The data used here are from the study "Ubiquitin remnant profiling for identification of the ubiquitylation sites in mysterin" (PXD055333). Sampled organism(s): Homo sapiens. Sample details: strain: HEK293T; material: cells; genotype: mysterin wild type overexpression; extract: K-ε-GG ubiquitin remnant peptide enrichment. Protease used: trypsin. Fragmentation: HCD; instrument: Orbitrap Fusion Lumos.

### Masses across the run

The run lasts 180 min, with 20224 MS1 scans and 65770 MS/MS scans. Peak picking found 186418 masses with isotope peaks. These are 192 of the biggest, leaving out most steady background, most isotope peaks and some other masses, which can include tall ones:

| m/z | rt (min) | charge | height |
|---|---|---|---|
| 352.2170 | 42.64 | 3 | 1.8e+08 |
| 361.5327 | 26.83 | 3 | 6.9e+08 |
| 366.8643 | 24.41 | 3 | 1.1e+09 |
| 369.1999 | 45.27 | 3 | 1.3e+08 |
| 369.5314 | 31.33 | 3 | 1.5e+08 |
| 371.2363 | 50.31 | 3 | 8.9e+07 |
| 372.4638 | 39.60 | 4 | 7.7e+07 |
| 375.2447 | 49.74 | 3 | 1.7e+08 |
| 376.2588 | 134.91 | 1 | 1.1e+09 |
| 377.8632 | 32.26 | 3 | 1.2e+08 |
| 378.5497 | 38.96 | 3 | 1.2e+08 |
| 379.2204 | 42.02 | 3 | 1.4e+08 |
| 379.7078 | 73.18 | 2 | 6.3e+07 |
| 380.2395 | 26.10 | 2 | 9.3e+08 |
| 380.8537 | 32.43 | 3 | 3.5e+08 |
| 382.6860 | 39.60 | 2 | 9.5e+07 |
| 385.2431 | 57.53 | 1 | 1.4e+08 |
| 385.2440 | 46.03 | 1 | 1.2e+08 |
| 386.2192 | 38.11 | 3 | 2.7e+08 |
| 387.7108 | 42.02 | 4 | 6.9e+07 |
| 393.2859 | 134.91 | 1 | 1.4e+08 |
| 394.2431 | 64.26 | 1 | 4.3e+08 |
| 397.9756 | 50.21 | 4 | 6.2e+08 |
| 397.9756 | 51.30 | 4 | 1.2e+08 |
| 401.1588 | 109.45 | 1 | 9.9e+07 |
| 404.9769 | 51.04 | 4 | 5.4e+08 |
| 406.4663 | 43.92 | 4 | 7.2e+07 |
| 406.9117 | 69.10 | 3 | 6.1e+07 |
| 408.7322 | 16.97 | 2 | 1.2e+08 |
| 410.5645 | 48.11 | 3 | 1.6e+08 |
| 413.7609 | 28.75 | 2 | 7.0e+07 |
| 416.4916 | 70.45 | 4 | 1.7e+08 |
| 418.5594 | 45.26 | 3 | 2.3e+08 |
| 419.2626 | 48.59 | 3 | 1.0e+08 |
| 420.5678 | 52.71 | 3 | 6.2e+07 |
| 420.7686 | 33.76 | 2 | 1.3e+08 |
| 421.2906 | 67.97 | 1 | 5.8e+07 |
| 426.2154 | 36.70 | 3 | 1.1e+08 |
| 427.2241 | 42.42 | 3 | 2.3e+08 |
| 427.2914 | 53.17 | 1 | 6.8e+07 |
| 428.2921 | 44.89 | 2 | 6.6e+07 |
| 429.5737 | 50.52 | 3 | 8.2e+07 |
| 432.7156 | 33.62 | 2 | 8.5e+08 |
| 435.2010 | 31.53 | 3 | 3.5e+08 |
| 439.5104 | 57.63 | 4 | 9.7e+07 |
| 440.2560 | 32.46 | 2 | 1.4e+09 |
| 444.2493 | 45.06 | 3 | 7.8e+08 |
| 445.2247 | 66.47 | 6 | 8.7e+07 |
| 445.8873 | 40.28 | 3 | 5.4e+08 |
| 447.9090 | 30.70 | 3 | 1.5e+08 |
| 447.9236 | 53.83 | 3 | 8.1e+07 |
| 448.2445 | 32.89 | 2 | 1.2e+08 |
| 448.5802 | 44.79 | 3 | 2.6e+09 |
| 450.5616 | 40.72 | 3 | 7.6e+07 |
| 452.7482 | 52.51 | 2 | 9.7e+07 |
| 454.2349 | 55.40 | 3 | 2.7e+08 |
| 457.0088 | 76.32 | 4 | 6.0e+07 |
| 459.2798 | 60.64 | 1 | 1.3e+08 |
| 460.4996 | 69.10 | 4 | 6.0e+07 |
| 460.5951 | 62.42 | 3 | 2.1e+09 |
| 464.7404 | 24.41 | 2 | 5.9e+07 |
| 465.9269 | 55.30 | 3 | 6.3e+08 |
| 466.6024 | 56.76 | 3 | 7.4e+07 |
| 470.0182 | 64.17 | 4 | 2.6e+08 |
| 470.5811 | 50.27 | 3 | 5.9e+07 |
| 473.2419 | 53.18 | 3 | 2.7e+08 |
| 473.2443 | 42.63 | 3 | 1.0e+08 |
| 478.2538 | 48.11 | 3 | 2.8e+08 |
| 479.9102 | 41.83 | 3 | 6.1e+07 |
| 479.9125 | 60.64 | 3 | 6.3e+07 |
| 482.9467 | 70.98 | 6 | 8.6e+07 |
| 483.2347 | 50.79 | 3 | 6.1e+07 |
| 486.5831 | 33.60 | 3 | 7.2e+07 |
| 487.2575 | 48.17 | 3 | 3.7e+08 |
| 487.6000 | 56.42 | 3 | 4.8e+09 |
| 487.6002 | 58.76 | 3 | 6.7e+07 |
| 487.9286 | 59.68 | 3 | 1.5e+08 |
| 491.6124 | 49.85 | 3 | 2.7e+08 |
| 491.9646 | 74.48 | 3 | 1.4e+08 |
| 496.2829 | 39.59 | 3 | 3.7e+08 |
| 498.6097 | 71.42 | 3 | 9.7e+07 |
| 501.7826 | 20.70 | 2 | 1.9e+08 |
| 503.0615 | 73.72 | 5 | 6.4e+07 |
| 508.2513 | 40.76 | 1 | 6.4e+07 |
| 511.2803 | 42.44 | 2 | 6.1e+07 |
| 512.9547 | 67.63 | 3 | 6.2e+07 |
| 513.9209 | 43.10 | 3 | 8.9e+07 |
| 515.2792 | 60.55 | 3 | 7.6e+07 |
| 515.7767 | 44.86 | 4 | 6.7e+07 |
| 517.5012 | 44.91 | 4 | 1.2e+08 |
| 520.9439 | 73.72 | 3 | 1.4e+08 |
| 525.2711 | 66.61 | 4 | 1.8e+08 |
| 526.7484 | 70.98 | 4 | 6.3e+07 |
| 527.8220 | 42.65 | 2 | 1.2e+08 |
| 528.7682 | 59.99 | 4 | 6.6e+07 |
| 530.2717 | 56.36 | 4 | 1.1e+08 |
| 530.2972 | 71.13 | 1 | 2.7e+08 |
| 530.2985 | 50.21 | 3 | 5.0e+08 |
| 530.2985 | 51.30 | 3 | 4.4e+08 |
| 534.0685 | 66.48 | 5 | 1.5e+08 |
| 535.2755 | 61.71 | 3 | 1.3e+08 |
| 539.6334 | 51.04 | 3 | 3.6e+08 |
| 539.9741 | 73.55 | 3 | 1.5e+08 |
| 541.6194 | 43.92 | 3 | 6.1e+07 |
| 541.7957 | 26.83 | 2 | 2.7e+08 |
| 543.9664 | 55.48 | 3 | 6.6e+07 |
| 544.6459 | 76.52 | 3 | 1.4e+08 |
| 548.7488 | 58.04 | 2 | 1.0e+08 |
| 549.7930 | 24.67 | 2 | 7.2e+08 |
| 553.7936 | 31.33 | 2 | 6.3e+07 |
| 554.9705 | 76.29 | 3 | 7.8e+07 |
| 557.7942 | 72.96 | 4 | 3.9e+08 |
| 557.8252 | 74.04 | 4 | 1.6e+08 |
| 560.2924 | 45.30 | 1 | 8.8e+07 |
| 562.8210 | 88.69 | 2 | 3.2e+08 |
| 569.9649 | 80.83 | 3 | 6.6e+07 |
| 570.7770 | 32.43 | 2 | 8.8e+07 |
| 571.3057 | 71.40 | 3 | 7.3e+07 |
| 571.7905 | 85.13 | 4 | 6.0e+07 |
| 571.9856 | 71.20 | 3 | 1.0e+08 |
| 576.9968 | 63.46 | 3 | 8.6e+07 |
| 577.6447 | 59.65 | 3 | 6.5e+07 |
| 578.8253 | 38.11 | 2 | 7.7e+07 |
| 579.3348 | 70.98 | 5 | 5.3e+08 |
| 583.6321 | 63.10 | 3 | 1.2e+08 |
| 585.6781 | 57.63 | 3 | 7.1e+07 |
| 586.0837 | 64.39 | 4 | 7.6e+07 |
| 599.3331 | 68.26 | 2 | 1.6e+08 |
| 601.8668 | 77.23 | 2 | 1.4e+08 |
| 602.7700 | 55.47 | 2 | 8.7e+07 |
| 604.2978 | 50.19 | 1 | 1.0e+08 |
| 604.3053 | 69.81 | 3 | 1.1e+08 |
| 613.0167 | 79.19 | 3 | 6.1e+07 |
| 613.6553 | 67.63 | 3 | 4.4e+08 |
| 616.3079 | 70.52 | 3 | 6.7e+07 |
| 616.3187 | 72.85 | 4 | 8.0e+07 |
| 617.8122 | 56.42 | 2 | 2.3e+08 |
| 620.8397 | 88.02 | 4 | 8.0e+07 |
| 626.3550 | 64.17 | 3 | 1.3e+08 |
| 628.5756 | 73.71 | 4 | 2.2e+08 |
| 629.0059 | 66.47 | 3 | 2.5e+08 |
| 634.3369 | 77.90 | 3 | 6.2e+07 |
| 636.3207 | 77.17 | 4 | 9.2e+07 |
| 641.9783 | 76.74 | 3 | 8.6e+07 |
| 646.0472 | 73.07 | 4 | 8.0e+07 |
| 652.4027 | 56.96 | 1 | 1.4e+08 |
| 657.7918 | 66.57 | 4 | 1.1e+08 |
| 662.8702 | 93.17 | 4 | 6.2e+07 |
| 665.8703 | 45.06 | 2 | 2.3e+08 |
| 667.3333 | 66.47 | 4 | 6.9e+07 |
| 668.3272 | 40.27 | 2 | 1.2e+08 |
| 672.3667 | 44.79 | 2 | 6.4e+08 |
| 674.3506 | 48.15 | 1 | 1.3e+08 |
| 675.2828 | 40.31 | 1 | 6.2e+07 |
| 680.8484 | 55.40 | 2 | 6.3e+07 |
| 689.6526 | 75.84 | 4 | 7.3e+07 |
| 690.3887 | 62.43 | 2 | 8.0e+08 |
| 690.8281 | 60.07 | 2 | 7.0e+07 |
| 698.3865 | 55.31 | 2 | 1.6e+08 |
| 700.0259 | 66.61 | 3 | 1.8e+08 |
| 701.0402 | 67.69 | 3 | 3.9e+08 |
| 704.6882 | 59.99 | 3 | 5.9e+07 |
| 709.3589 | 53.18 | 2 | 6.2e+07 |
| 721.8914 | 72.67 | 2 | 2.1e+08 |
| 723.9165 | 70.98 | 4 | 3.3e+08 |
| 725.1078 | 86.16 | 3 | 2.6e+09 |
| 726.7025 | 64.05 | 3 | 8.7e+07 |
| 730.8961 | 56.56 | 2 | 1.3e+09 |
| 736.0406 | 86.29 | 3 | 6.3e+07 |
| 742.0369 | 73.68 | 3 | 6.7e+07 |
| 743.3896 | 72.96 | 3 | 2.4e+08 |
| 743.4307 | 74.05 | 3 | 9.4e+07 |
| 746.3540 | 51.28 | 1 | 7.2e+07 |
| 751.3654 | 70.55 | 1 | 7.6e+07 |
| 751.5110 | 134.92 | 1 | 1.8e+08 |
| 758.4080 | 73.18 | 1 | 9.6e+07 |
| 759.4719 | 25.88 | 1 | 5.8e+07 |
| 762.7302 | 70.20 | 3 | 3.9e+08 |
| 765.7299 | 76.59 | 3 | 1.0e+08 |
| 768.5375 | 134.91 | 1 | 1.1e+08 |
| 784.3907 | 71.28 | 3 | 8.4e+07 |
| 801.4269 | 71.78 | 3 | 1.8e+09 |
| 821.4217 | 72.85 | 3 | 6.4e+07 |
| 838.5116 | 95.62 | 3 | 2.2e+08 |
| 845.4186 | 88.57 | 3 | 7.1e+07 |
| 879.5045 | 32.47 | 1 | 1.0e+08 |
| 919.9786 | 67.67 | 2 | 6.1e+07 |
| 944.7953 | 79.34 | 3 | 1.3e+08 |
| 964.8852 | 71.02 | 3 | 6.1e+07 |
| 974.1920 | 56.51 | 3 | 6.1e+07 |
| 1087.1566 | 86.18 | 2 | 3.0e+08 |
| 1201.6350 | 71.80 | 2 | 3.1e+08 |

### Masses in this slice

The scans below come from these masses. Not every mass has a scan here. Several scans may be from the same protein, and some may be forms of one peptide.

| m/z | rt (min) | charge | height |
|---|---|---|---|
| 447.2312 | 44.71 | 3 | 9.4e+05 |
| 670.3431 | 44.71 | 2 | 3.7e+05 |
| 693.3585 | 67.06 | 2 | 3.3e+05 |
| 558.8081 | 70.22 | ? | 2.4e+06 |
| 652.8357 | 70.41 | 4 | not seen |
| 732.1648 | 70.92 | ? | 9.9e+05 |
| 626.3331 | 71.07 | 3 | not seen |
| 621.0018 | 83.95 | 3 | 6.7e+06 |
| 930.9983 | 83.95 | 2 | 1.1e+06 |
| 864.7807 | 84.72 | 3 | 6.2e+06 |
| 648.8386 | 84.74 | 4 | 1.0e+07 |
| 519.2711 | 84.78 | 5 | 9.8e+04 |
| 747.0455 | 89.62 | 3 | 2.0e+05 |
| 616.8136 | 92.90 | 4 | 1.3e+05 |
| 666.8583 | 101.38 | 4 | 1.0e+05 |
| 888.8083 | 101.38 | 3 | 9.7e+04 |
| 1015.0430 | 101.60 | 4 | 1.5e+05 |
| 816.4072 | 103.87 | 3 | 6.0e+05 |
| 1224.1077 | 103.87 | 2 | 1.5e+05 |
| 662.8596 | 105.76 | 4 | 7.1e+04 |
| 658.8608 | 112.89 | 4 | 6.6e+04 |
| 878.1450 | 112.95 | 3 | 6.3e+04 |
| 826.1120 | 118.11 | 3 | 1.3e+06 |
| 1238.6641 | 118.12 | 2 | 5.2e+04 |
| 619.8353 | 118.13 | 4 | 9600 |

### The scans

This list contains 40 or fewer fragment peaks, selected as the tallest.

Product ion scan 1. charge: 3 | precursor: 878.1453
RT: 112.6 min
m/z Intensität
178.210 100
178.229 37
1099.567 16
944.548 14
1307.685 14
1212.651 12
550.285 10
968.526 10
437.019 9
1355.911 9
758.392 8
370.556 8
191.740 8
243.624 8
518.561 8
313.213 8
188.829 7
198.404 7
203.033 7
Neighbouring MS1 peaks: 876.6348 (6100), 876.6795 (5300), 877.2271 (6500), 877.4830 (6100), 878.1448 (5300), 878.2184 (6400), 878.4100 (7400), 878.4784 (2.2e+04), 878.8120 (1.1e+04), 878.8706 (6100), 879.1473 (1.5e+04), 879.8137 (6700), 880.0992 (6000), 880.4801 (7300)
Fragment ions: 944.548 is y7, 1307.685 is y10 +SEF, 758.392 is b6, 968.526 is b8 +PL, 1099.567 is b9 +M, 550.285 is b9++, 1212.651 is b10 +L
Assignment: RVMEELPLMLLSEFSLVDK(+114.04)LR
Reliability: 90%
From: E3 ubiquitin-protein ligase RNF213 (RNF213, Q63HN8)

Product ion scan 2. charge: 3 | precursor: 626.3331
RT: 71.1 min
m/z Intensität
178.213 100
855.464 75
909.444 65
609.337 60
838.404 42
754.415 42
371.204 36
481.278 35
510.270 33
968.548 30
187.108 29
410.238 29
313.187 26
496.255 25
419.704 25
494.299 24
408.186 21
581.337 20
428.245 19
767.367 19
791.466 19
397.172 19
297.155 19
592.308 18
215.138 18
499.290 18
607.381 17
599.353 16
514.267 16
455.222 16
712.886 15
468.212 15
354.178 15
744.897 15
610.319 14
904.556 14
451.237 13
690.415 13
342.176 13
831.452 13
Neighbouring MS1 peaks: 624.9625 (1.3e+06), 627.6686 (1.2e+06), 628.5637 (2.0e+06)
Fragment ions: 494.299 is y4, 607.381 is y5 +L, 754.415 is y6 +M(+15.99), 855.464 is y7 +T, 968.548 is y8 +L, 371.204 is b2 +K(+114.04)Q, 767.367 is b6, 838.404 is b7 +A, 419.704 is b7++, 909.444 is b8 +A, 455.222 is b8++, 690.415 is y6-CH4SO, 791.466 is y7-CH4SO, 744.897 is y14-H2O++, 354.178 is b2-NH3, 215.138 is int LT, 397.172 is int PPSD
Assignment: K(+114.04)QPPSDAALTM(+15.99)LSFIK
Reliability: 99%
From: E3 ubiquitin-protein ligase RNF213 (RNF213, Q63HN8)

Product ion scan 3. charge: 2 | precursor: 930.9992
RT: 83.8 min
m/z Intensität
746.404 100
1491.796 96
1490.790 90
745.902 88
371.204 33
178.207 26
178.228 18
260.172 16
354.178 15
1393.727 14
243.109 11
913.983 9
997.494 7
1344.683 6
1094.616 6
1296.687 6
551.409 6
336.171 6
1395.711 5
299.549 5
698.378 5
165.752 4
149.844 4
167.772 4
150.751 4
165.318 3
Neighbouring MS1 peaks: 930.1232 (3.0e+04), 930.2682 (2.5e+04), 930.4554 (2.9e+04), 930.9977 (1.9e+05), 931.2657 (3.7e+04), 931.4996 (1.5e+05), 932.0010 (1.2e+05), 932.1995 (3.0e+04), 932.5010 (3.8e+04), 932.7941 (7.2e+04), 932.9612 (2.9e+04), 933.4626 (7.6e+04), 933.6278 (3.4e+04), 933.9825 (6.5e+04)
Fragment ions: 1094.616 is y10, 1296.687 is y12 +SD, 1393.727 is y13 +P, 1490.790 is y14 +P, 745.902 is y14++, 371.204 is b2 +K(+114.04)Q, 354.178 is b2-NH3, 746.404 is y14++ isotope, 1491.796 is y14 isotope
Assignment: K(+114.04)QPPSDAALTMLSFIK
Reliability: 90%
From: E3 ubiquitin-protein ligase RNF213 (RNF213, Q63HN8)

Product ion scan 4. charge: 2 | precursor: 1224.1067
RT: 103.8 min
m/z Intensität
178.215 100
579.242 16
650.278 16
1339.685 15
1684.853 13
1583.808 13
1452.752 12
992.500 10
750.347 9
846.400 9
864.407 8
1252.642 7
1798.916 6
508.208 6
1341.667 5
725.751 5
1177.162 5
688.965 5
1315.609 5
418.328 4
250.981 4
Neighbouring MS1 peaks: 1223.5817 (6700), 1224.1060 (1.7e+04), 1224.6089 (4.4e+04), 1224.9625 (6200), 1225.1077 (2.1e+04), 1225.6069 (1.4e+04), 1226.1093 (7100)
Fragment ions: 750.347 is y6, 992.500 is y7 +K(+114.04), 1252.642 is y9 +FI, 1339.685 is y10 +S, 1452.752 is y11 +L, 1583.808 is y12 +M, 1684.853 is y13 +T, 508.208 is b5, 579.242 is b6 +A, 650.278 is b7 +A, 864.407 is b9 +LT, 846.400 is b9-H2O
Assignment: (-17.03)-QPPSDAALTMLSFIK(+114.04)SNC(+57.02)TLR
Reliability: 99%
From: E3 ubiquitin-protein ligase RNF213 (RNF213, Q63HN8)

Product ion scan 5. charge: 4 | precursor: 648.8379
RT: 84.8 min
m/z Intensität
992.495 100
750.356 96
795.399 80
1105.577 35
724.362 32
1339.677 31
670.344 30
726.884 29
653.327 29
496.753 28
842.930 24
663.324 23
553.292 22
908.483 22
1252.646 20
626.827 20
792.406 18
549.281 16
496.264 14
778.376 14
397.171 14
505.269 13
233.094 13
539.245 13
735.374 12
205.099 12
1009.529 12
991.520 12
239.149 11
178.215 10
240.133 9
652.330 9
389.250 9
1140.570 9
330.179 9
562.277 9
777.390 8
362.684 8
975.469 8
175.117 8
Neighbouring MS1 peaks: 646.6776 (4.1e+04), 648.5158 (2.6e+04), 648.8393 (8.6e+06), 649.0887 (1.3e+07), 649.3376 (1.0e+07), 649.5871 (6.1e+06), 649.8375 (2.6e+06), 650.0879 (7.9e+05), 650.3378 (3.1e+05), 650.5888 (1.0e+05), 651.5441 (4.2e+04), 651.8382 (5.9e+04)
Compared with scan 4, this peptide measures about 145.12 Da heavier. The peaks in common include that scan's y6, y7, y9 and y10. Shifted by that mass: scan 4's b5 to 653.327 (b6 here), b6 to 724.362 (b7 here), b7 to 795.399 (b8 here), b9 to 1009.529 (b10 here).
Fragment ions: 175.117 is y1 +R, 389.250 is y3 +TL, 549.281 is y4 +C(+57.02), 663.324 is y5 +N, 750.356 is y6 +S, 992.495 is y7 +K(+114.04), 496.753 is y7++, 1105.577 is y8 +I, 553.292 is y8++, 1252.646 is y9 +F, 626.827 is y9++, 1339.677 is y10 +S, 670.344 is y10++, 726.884 is y11++ +L, 792.406 is y12++ +M, 842.930 is y13++ +T, 653.327 is b6, 724.362 is b7 +A, 362.684 is b7++, 795.399 is b8 +A, 908.483 is b9 +L, 1009.529 is b10 +T, 505.269 is b10++, 1140.570 is b11 +M, 975.469 is y7-NH3, 239.149 is b2-H2O, 240.133 is b2-NH3, 777.390 is b8-H2O, 778.376 is b8-NH3, 991.520 is b10-H2O, 496.264 is b10-H2O++, 205.099 is int TM-CO, 233.094 is int TM, 330.179 is int K(+114.04)S, 397.171 is int PPSD, 539.245 is int PPSDAA
Assignment: KQPPSDAALTMLSFIK(+114.04)SNC(+57.02)TLR
Reliability: 99%
From: E3 ubiquitin-protein ligase RNF213 (RNF213, Q63HN8)

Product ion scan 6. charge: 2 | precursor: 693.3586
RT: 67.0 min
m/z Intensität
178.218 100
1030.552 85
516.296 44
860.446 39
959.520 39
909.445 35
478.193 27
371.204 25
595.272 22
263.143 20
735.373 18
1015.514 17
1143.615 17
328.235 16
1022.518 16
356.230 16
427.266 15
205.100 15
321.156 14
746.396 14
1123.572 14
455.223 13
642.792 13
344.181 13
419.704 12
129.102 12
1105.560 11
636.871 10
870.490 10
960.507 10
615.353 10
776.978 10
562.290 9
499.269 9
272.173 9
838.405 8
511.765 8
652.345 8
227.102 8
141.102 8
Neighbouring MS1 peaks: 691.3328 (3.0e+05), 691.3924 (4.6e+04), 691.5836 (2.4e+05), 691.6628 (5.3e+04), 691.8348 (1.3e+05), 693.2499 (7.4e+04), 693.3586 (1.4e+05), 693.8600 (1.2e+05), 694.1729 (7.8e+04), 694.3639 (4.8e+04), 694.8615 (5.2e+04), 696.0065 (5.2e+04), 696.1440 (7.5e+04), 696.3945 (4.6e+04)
Compared with scan 2, the neutral mass is about 491.27 Da lighter. Recurring here: that scan's b2, b7, b7++, b8 and b8++. Shifted by that mass: that scan's y6 to 263.143 (y2 here).
Fragment ions: 263.143 is y2 +ML, 1015.514 is y10, 371.204 is b2 +K(+114.04)Q, 652.345 is b5 +PPS, 838.405 is b7 +DA, 419.704 is b7++, 909.445 is b8 +A, 455.223 is b8++, 1022.518 is b9 +L, 511.765 is b9++, 1123.572 is b10 +T, 562.290 is b10++, 1105.560 is b10-H2O
Assignment: K(+114.04)QPPSDAALTML
Reliability: 99%
From: E3 ubiquitin-protein ligase RNF213 (RNF213, Q63HN8)

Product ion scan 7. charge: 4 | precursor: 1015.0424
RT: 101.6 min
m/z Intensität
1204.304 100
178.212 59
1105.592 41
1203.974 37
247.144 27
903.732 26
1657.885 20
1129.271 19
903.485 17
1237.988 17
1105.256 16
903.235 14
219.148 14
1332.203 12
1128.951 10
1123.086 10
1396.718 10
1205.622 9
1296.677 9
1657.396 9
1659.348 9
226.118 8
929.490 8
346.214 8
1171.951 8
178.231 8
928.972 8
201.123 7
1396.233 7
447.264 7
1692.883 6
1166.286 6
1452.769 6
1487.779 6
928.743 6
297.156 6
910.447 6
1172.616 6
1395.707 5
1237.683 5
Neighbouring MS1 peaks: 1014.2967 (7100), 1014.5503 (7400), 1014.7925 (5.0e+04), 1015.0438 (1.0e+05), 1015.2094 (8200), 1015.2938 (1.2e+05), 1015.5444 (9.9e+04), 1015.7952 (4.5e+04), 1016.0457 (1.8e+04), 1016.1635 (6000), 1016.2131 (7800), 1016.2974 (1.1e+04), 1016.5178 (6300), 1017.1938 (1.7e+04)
Fragment ions: 1123.086 is y19++, 1296.677 is y22++ +YLA, 1332.203 is y23++ +A, 1396.233 is y24++ +Q, 1452.769 is y25++ +I, 1657.885 is y29++, 1105.592 is y29+++, 1129.271 is y30+++ +A, 1171.951 is y31+++ +Q, 1204.304 is y32+++ +P, 1237.988 is y33+++ +T, 928.743 is y33++++, 247.144 is b2 +VF, 346.214 is b3 +V, 447.264 is b4 +T, 219.148 is a2, 201.123 is int VT, 226.118 is int PQ, 297.156 is int PQA
Assignment: VFVTPQAPLEAIQAYLAGHYRVPK(+114.04)QTLSAAAVFN(+0.98)DR
Reliability: 30%
Other candidates: VFVTPQAPLEAIQAYLAGHYRVPK(+114.04)Q(+0.98)TLSAAAVFNDR (15%)
From: E3 ubiquitin-protein ligase RNF213 (RNF213, Q63HN8), if the peptide is right

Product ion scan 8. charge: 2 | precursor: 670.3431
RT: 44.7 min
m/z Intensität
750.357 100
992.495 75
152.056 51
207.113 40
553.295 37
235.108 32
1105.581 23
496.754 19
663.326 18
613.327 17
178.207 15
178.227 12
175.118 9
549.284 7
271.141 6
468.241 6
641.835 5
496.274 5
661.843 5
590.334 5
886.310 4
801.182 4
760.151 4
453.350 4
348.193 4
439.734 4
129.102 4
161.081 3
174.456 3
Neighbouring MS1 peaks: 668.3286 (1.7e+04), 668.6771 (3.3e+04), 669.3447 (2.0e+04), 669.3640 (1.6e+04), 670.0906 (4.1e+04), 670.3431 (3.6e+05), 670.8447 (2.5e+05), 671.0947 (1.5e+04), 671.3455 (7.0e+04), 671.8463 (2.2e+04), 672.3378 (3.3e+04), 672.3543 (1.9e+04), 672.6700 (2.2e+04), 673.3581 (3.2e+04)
Compared with scan 5, this peptide measures about 1252.65 Da lighter. The peaks in common include that scan's y1, y4, y5, y6, y7, y7++, y8 and y8++.
Fragment ions: 175.118 is y1 +R, 549.284 is y4 +C(+57.02)TL, 663.326 is y5 +N, 750.357 is y6 +S, 992.495 is y7 +K(+114.04), 496.754 is y7++, 1105.581 is y8 +I, 553.295 is y8++, 235.108 is b2 +SF, 348.193 is b3 +I, 590.334 is b4 +K(+114.04), 207.113 is a2
Assignment: SFIK(+114.04)SNC(+57.02)TLR
Reliability: 99%
From: E3 ubiquitin-protein ligase RNF213 (RNF213, Q63HN8)

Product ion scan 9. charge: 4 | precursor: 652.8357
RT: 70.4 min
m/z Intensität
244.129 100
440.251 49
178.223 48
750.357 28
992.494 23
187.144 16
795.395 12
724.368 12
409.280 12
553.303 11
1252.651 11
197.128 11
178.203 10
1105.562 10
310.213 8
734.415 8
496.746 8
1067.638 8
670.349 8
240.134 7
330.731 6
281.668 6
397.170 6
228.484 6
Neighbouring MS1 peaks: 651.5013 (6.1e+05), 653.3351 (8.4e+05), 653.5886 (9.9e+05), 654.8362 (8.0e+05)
Relative to scan 5, the neutral mass is about 15.99 Da heavier. The peaks in common include that scan's b8, y6, y7, y7++, y8, y8++, y9 and y10++.
Fragment ions: 750.357 is y6, 992.494 is y7 +K(+114.04), 496.746 is y7++, 1105.562 is y8 +I, 553.303 is y8++, 1252.651 is y9 +F, 670.349 is y10++ +S, 724.368 is b7, 795.395 is b8 +A, 240.134 is b2-NH3, 397.170 is int PPSD
Assignment: KQPPSDAALTM(+15.99)LSFIK(+114.04)SNC(+57.02)TLR
Reliability: 90%
From: E3 ubiquitin-protein ligase RNF213 (RNF213, Q63HN8)

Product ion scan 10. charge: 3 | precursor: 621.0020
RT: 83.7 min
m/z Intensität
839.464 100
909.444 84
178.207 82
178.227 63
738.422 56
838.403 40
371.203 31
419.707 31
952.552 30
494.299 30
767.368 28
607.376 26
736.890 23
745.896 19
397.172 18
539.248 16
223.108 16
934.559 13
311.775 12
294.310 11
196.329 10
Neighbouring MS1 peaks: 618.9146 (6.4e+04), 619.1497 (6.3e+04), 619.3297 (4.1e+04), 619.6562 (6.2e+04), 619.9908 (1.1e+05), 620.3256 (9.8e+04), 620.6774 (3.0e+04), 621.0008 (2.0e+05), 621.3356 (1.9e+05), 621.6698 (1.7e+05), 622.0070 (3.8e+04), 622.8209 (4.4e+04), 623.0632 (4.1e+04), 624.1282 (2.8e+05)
Relative to scan 2, the neutral mass is about 15.99 Da lighter. Shared peaks include scan 2's b2, b6, b7, b7++, b8, y4 and y5. Moved by the same mass: that scan's y6 to 738.422, y7 to 839.464, y8 to 952.552.
Fragment ions: 494.299 is y4, 607.376 is y5 +L, 738.422 is y6 +M, 839.464 is y7 +T, 952.552 is y8 +L, 745.896 is y14++, 371.203 is b2 +K(+114.04)Q, 767.368 is b6, 838.403 is b7 +A, 419.707 is b7++, 909.444 is b8 +A, 934.559 is y8-H2O, 736.890 is y14-H2O++, 397.172 is int PPSD, 539.248 is int PPSDAA
Assignment: K(+114.04)QPPSDAALTMLSFIK
Reliability: 99%
From: E3 ubiquitin-protein ligase RNF213 (RNF213, Q63HN8)

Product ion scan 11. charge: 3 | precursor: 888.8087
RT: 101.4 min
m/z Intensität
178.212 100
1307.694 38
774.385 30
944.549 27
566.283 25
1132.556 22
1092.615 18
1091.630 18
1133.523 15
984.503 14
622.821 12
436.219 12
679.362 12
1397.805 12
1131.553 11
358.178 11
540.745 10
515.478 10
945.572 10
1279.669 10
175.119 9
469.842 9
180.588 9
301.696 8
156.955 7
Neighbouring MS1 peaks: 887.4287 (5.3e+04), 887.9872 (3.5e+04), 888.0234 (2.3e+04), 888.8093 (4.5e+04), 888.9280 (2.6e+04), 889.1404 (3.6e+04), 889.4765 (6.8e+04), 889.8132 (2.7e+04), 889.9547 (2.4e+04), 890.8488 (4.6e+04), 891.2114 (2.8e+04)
Against scan 1, this peptide measures about 31.99 Da heavier. The peaks in common include scan 1's y7 and y10. Moved by the same mass, divided by the ion's charge: that scan's b9 to 1131.553, b9++ to 566.283.
Fragment ions: 175.119 is y1 +R, 944.549 is y7, 1091.630 is y8 +F, 1307.694 is y10 +SE, 774.385 is b6, 436.219 is b7++ +P, 984.503 is b8 +L, 1131.553 is b9 +M(+15.99), 566.283 is b9++, 622.821 is b10++ +L, 679.362 is b11++ +L, 358.178 is int PLM(+15.99)
Assignment: RVM(+15.99)EELPLM(+15.99)LLSEFSLVDK(+114.04)LR
Reliability: 90%
From: E3 ubiquitin-protein ligase RNF213 (RNF213, Q63HN8)

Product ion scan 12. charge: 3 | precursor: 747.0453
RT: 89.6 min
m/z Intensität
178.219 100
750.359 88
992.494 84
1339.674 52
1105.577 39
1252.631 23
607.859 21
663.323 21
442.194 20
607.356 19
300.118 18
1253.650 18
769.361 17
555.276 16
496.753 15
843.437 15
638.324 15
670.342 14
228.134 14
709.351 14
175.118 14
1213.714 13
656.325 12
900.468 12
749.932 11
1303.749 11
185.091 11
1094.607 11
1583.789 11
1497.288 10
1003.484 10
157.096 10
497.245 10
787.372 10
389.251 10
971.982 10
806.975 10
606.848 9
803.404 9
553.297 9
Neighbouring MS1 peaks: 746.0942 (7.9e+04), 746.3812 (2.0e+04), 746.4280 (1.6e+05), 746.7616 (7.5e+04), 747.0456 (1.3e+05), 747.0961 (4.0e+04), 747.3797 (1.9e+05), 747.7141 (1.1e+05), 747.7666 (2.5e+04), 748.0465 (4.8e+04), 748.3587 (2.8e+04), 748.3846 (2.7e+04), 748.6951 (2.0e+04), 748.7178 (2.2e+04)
Against scan 5, the neutral mass is about 353.21 Da lighter. The peaks in common include scan 5's y6, y7, y7++, y8, y8++, y9, y10 and y10++. Shifted by that mass: that scan's b6 to 300.118 (b3 here), b8 to 442.194 (b5 here), b9 to 555.276 (b6 here), b10 to 656.325 (b7 here), b11 to 787.372 (b8 here).
Fragment ions: 175.118 is y1 +R, 389.251 is y3 +TL, 663.323 is y5 +NC(+57.02), 750.359 is y6 +S, 992.494 is y7 +K(+114.04), 496.753 is y7++, 1105.577 is y8 +I, 553.297 is y8++, 1252.631 is y9 +F, 1339.674 is y10 +S, 670.342 is y10++, 1583.789 is y12 +ML, 185.091 is b2 +PS, 300.118 is b3 +D, 442.194 is b5 +AA, 555.276 is b6 +L, 656.325 is b7 +T, 787.372 is b8 +M, 638.324 is b7-H2O, 769.361 is b8-H2O, 157.096 is a2
Assignment: PSDAALTMLSFIK(+114.04)SNC(+57.02)TLR
Reliability: 99%
From: E3 ubiquitin-protein ligase RNF213 (RNF213, Q63HN8)

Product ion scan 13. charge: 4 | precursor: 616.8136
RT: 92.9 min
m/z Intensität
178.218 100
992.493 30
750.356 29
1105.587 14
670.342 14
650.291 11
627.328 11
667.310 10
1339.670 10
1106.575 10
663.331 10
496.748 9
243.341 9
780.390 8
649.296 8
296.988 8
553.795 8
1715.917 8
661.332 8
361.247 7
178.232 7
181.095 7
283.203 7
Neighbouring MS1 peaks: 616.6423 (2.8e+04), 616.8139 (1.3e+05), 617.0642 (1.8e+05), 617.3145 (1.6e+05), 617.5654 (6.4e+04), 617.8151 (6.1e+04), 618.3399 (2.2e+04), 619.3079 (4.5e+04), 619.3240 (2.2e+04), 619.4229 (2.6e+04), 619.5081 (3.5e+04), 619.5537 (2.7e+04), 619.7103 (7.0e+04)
Compared with scan 4, the neutral mass is about 17.03 Da heavier. Recurring here: scan 4's y6, y7 and y10. Shifted by that mass: that scan's b7 to 667.310.
Fragment ions: 663.331 is y5, 750.356 is y6 +S, 992.493 is y7 +K(+114.04), 496.748 is y7++, 1105.587 is y8 +I, 1339.670 is y10 +SF, 670.342 is y10++, 667.310 is b7, 780.390 is b8 +L, 661.332 is y10-H2O++, 649.296 is b7-H2O
Assignment: QPPSDAALTMLSFIK(+114.04)SNC(+57.02)TLR
Reliability: 90%
From: E3 ubiquitin-protein ligase RNF213 (RNF213, Q63HN8)

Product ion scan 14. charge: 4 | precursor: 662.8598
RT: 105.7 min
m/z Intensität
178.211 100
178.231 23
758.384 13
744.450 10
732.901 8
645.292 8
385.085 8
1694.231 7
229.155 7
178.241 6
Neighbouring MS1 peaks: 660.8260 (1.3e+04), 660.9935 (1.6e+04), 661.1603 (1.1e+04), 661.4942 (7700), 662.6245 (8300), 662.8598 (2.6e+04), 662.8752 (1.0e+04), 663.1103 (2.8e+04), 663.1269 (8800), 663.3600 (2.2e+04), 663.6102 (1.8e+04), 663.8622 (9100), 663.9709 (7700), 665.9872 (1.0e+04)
Fragment ions: 744.450 is y5, 645.292 is b5, 758.384 is b6 +L
Assignment: RVMEELPLM(+15.99)LLSEFSLVDK(+114.04)LR
Reliability: 60%
From: E3 ubiquitin-protein ligase RNF213 (RNF213, Q63HN8), if the peptide is right

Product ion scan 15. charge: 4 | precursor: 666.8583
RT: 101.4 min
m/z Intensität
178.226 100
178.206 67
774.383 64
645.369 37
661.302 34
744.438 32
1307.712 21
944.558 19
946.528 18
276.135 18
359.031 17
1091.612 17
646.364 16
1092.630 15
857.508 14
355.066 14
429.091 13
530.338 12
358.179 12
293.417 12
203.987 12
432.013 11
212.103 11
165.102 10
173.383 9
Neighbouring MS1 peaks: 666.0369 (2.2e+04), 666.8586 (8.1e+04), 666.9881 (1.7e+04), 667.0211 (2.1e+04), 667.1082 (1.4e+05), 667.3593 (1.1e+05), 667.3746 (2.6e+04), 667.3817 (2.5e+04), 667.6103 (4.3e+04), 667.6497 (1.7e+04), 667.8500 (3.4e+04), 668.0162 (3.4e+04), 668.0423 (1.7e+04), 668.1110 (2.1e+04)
Same neutral mass as scan 11, in a different charge state and at about the same time. The peaks in common include scan 11's b6, y7, y8 and y10.
Fragment ions: 530.338 is y3 +K(+114.04)LR, 645.369 is y4 +D, 744.438 is y5 +V, 857.508 is y6 +L, 944.558 is y7 +S, 1091.612 is y8 +F, 1307.712 is y10 +SE, 661.302 is b5, 774.383 is b6 +L, 358.179 is int PLM(+15.99)
Assignment: RVM(+15.99)EELPLM(+15.99)LLSEFSLVDK(+114.04)LR
Reliability: 90%
From: E3 ubiquitin-protein ligase RNF213 (RNF213, Q63HN8)

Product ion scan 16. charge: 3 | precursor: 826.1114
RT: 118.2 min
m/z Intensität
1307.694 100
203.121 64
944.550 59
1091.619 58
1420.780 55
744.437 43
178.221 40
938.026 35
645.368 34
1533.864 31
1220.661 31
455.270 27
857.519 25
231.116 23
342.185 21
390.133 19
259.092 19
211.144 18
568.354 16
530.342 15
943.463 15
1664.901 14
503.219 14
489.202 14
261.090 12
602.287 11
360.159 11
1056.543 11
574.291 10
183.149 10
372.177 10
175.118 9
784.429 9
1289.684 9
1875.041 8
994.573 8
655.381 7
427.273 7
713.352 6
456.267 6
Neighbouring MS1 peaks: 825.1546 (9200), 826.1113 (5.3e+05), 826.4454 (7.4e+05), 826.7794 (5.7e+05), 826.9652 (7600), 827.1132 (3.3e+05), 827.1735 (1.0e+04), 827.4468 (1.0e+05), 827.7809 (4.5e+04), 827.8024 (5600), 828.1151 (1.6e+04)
Compared with scan 1, this peptide measures about 156.10 Da lighter. Recurring here: scan 1's y7 and y10. Shifted by that mass: that scan's b6 to 602.287 (b5 here), b9 to 943.463 (b8 here), b10 to 1056.543 (b9 here).
Fragment ions: 175.118 is y1 +R, 530.342 is y3 +K(+114.04)L, 645.368 is y4 +D, 744.437 is y5 +V, 857.519 is y6 +L, 944.550 is y7 +S, 1091.619 is y8 +F, 1220.661 is y9 +E, 1307.694 is y10 +S, 1420.780 is y11 +L, 1533.864 is y12 +L, 1664.901 is y13 +M, 1875.041 is y15 +PL, 938.026 is y15++, 994.573 is y16++ +L, 231.116 is b2 +VM, 360.159 is b3 +E, 489.202 is b4 +E, 602.287 is b5 +L, 943.463 is b8 +PLM, 1056.543 is b9 +L, 1289.684 is y10-H2O, 203.121 is a2, 574.291 is a5, 183.149 is int LP-CO, 211.144 is int LP, 259.092 is int EE, 261.090 is int ME, 342.185 is int PLM, 372.177 is int EEL, 390.133 is int MEE, 455.270 is int LPLM, 503.219 is int MEEL, 568.354 is int PLMLL, 655.381 is int PLMLLS
Assignment: VMEELPLMLLSEFSLVDK(+114.04)LR
Reliability: 99%
From: E3 ubiquitin-protein ligase RNF213 (RNF213, Q63HN8)

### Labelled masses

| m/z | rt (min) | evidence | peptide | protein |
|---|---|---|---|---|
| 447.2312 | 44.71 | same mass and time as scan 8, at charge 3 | SFIK(+114.04)SNC(+57.02)TLR | RNF213 |
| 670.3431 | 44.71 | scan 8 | SFIK(+114.04)SNC(+57.02)TLR | RNF213 |
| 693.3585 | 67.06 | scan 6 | K(+114.04)QPPSDAALTML | RNF213 |
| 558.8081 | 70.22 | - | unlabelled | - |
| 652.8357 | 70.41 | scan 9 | KQPPSDAALTM(+15.99)LSFIK(+114.04)SNC(+57.02)TLR | RNF213 |
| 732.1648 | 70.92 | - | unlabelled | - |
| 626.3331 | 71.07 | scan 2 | K(+114.04)QPPSDAALTM(+15.99)LSFIK | RNF213 |
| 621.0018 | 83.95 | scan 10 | K(+114.04)QPPSDAALTMLSFIK | RNF213 |
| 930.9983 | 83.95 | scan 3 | K(+114.04)QPPSDAALTMLSFIK | RNF213 |
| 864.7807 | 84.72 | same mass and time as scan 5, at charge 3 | KQPPSDAALTMLSFIK(+114.04)SNC(+57.02)TLR | RNF213 |
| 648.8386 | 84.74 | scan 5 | KQPPSDAALTMLSFIK(+114.04)SNC(+57.02)TLR | RNF213 |
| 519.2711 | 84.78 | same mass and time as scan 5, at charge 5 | KQPPSDAALTMLSFIK(+114.04)SNC(+57.02)TLR | RNF213 |
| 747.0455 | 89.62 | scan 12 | PSDAALTMLSFIK(+114.04)SNC(+57.02)TLR | RNF213 |
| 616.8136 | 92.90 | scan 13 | QPPSDAALTMLSFIK(+114.04)SNC(+57.02)TLR | RNF213 |
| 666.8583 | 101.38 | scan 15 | RVM(+15.99)EELPLM(+15.99)LLSEFSLVDK(+114.04)LR | RNF213 |
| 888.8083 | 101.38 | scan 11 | RVM(+15.99)EELPLM(+15.99)LLSEFSLVDK(+114.04)LR | RNF213 |
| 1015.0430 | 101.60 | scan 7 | VFVTPQAPLEAIQAYLAGHYRVPK(+114.04)QTLSAAAVFN(+0.98)DR (only a guess) | RNF213, if the peptide is right |
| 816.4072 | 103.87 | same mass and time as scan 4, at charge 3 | (-17.03)-QPPSDAALTMLSFIK(+114.04)SNC(+57.02)TLR | RNF213 |
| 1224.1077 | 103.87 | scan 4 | (-17.03)-QPPSDAALTMLSFIK(+114.04)SNC(+57.02)TLR | RNF213 |
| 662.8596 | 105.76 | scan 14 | RVMEELPLM(+15.99)LLSEFSLVDK(+114.04)LR (uncertain) | RNF213, if the peptide is right |
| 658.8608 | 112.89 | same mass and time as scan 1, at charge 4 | RVMEELPLMLLSEFSLVDK(+114.04)LR | RNF213 |
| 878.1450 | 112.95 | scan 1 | RVMEELPLMLLSEFSLVDK(+114.04)LR | RNF213 |
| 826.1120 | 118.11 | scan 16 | VMEELPLMLLSEFSLVDK(+114.04)LR | RNF213 |
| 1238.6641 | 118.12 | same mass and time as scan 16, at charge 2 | VMEELPLMLLSEFSLVDK(+114.04)LR | RNF213 |
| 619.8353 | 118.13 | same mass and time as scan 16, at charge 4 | VMEELPLMLLSEFSLVDK(+114.04)LR | RNF213 |

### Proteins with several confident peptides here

- Scans 1, 2, 3, 4, 5, 6, 8, 9, 10, 11, 12, 13, 15 and 16: 8 peptides of E3 ubiquitin-protein ligase RNF213 (RNF213, Q63HN8). These scans cover residues 1718-1739 and 1759-1779 of its 5207 residues. Scans 7 and 14 may belong here too.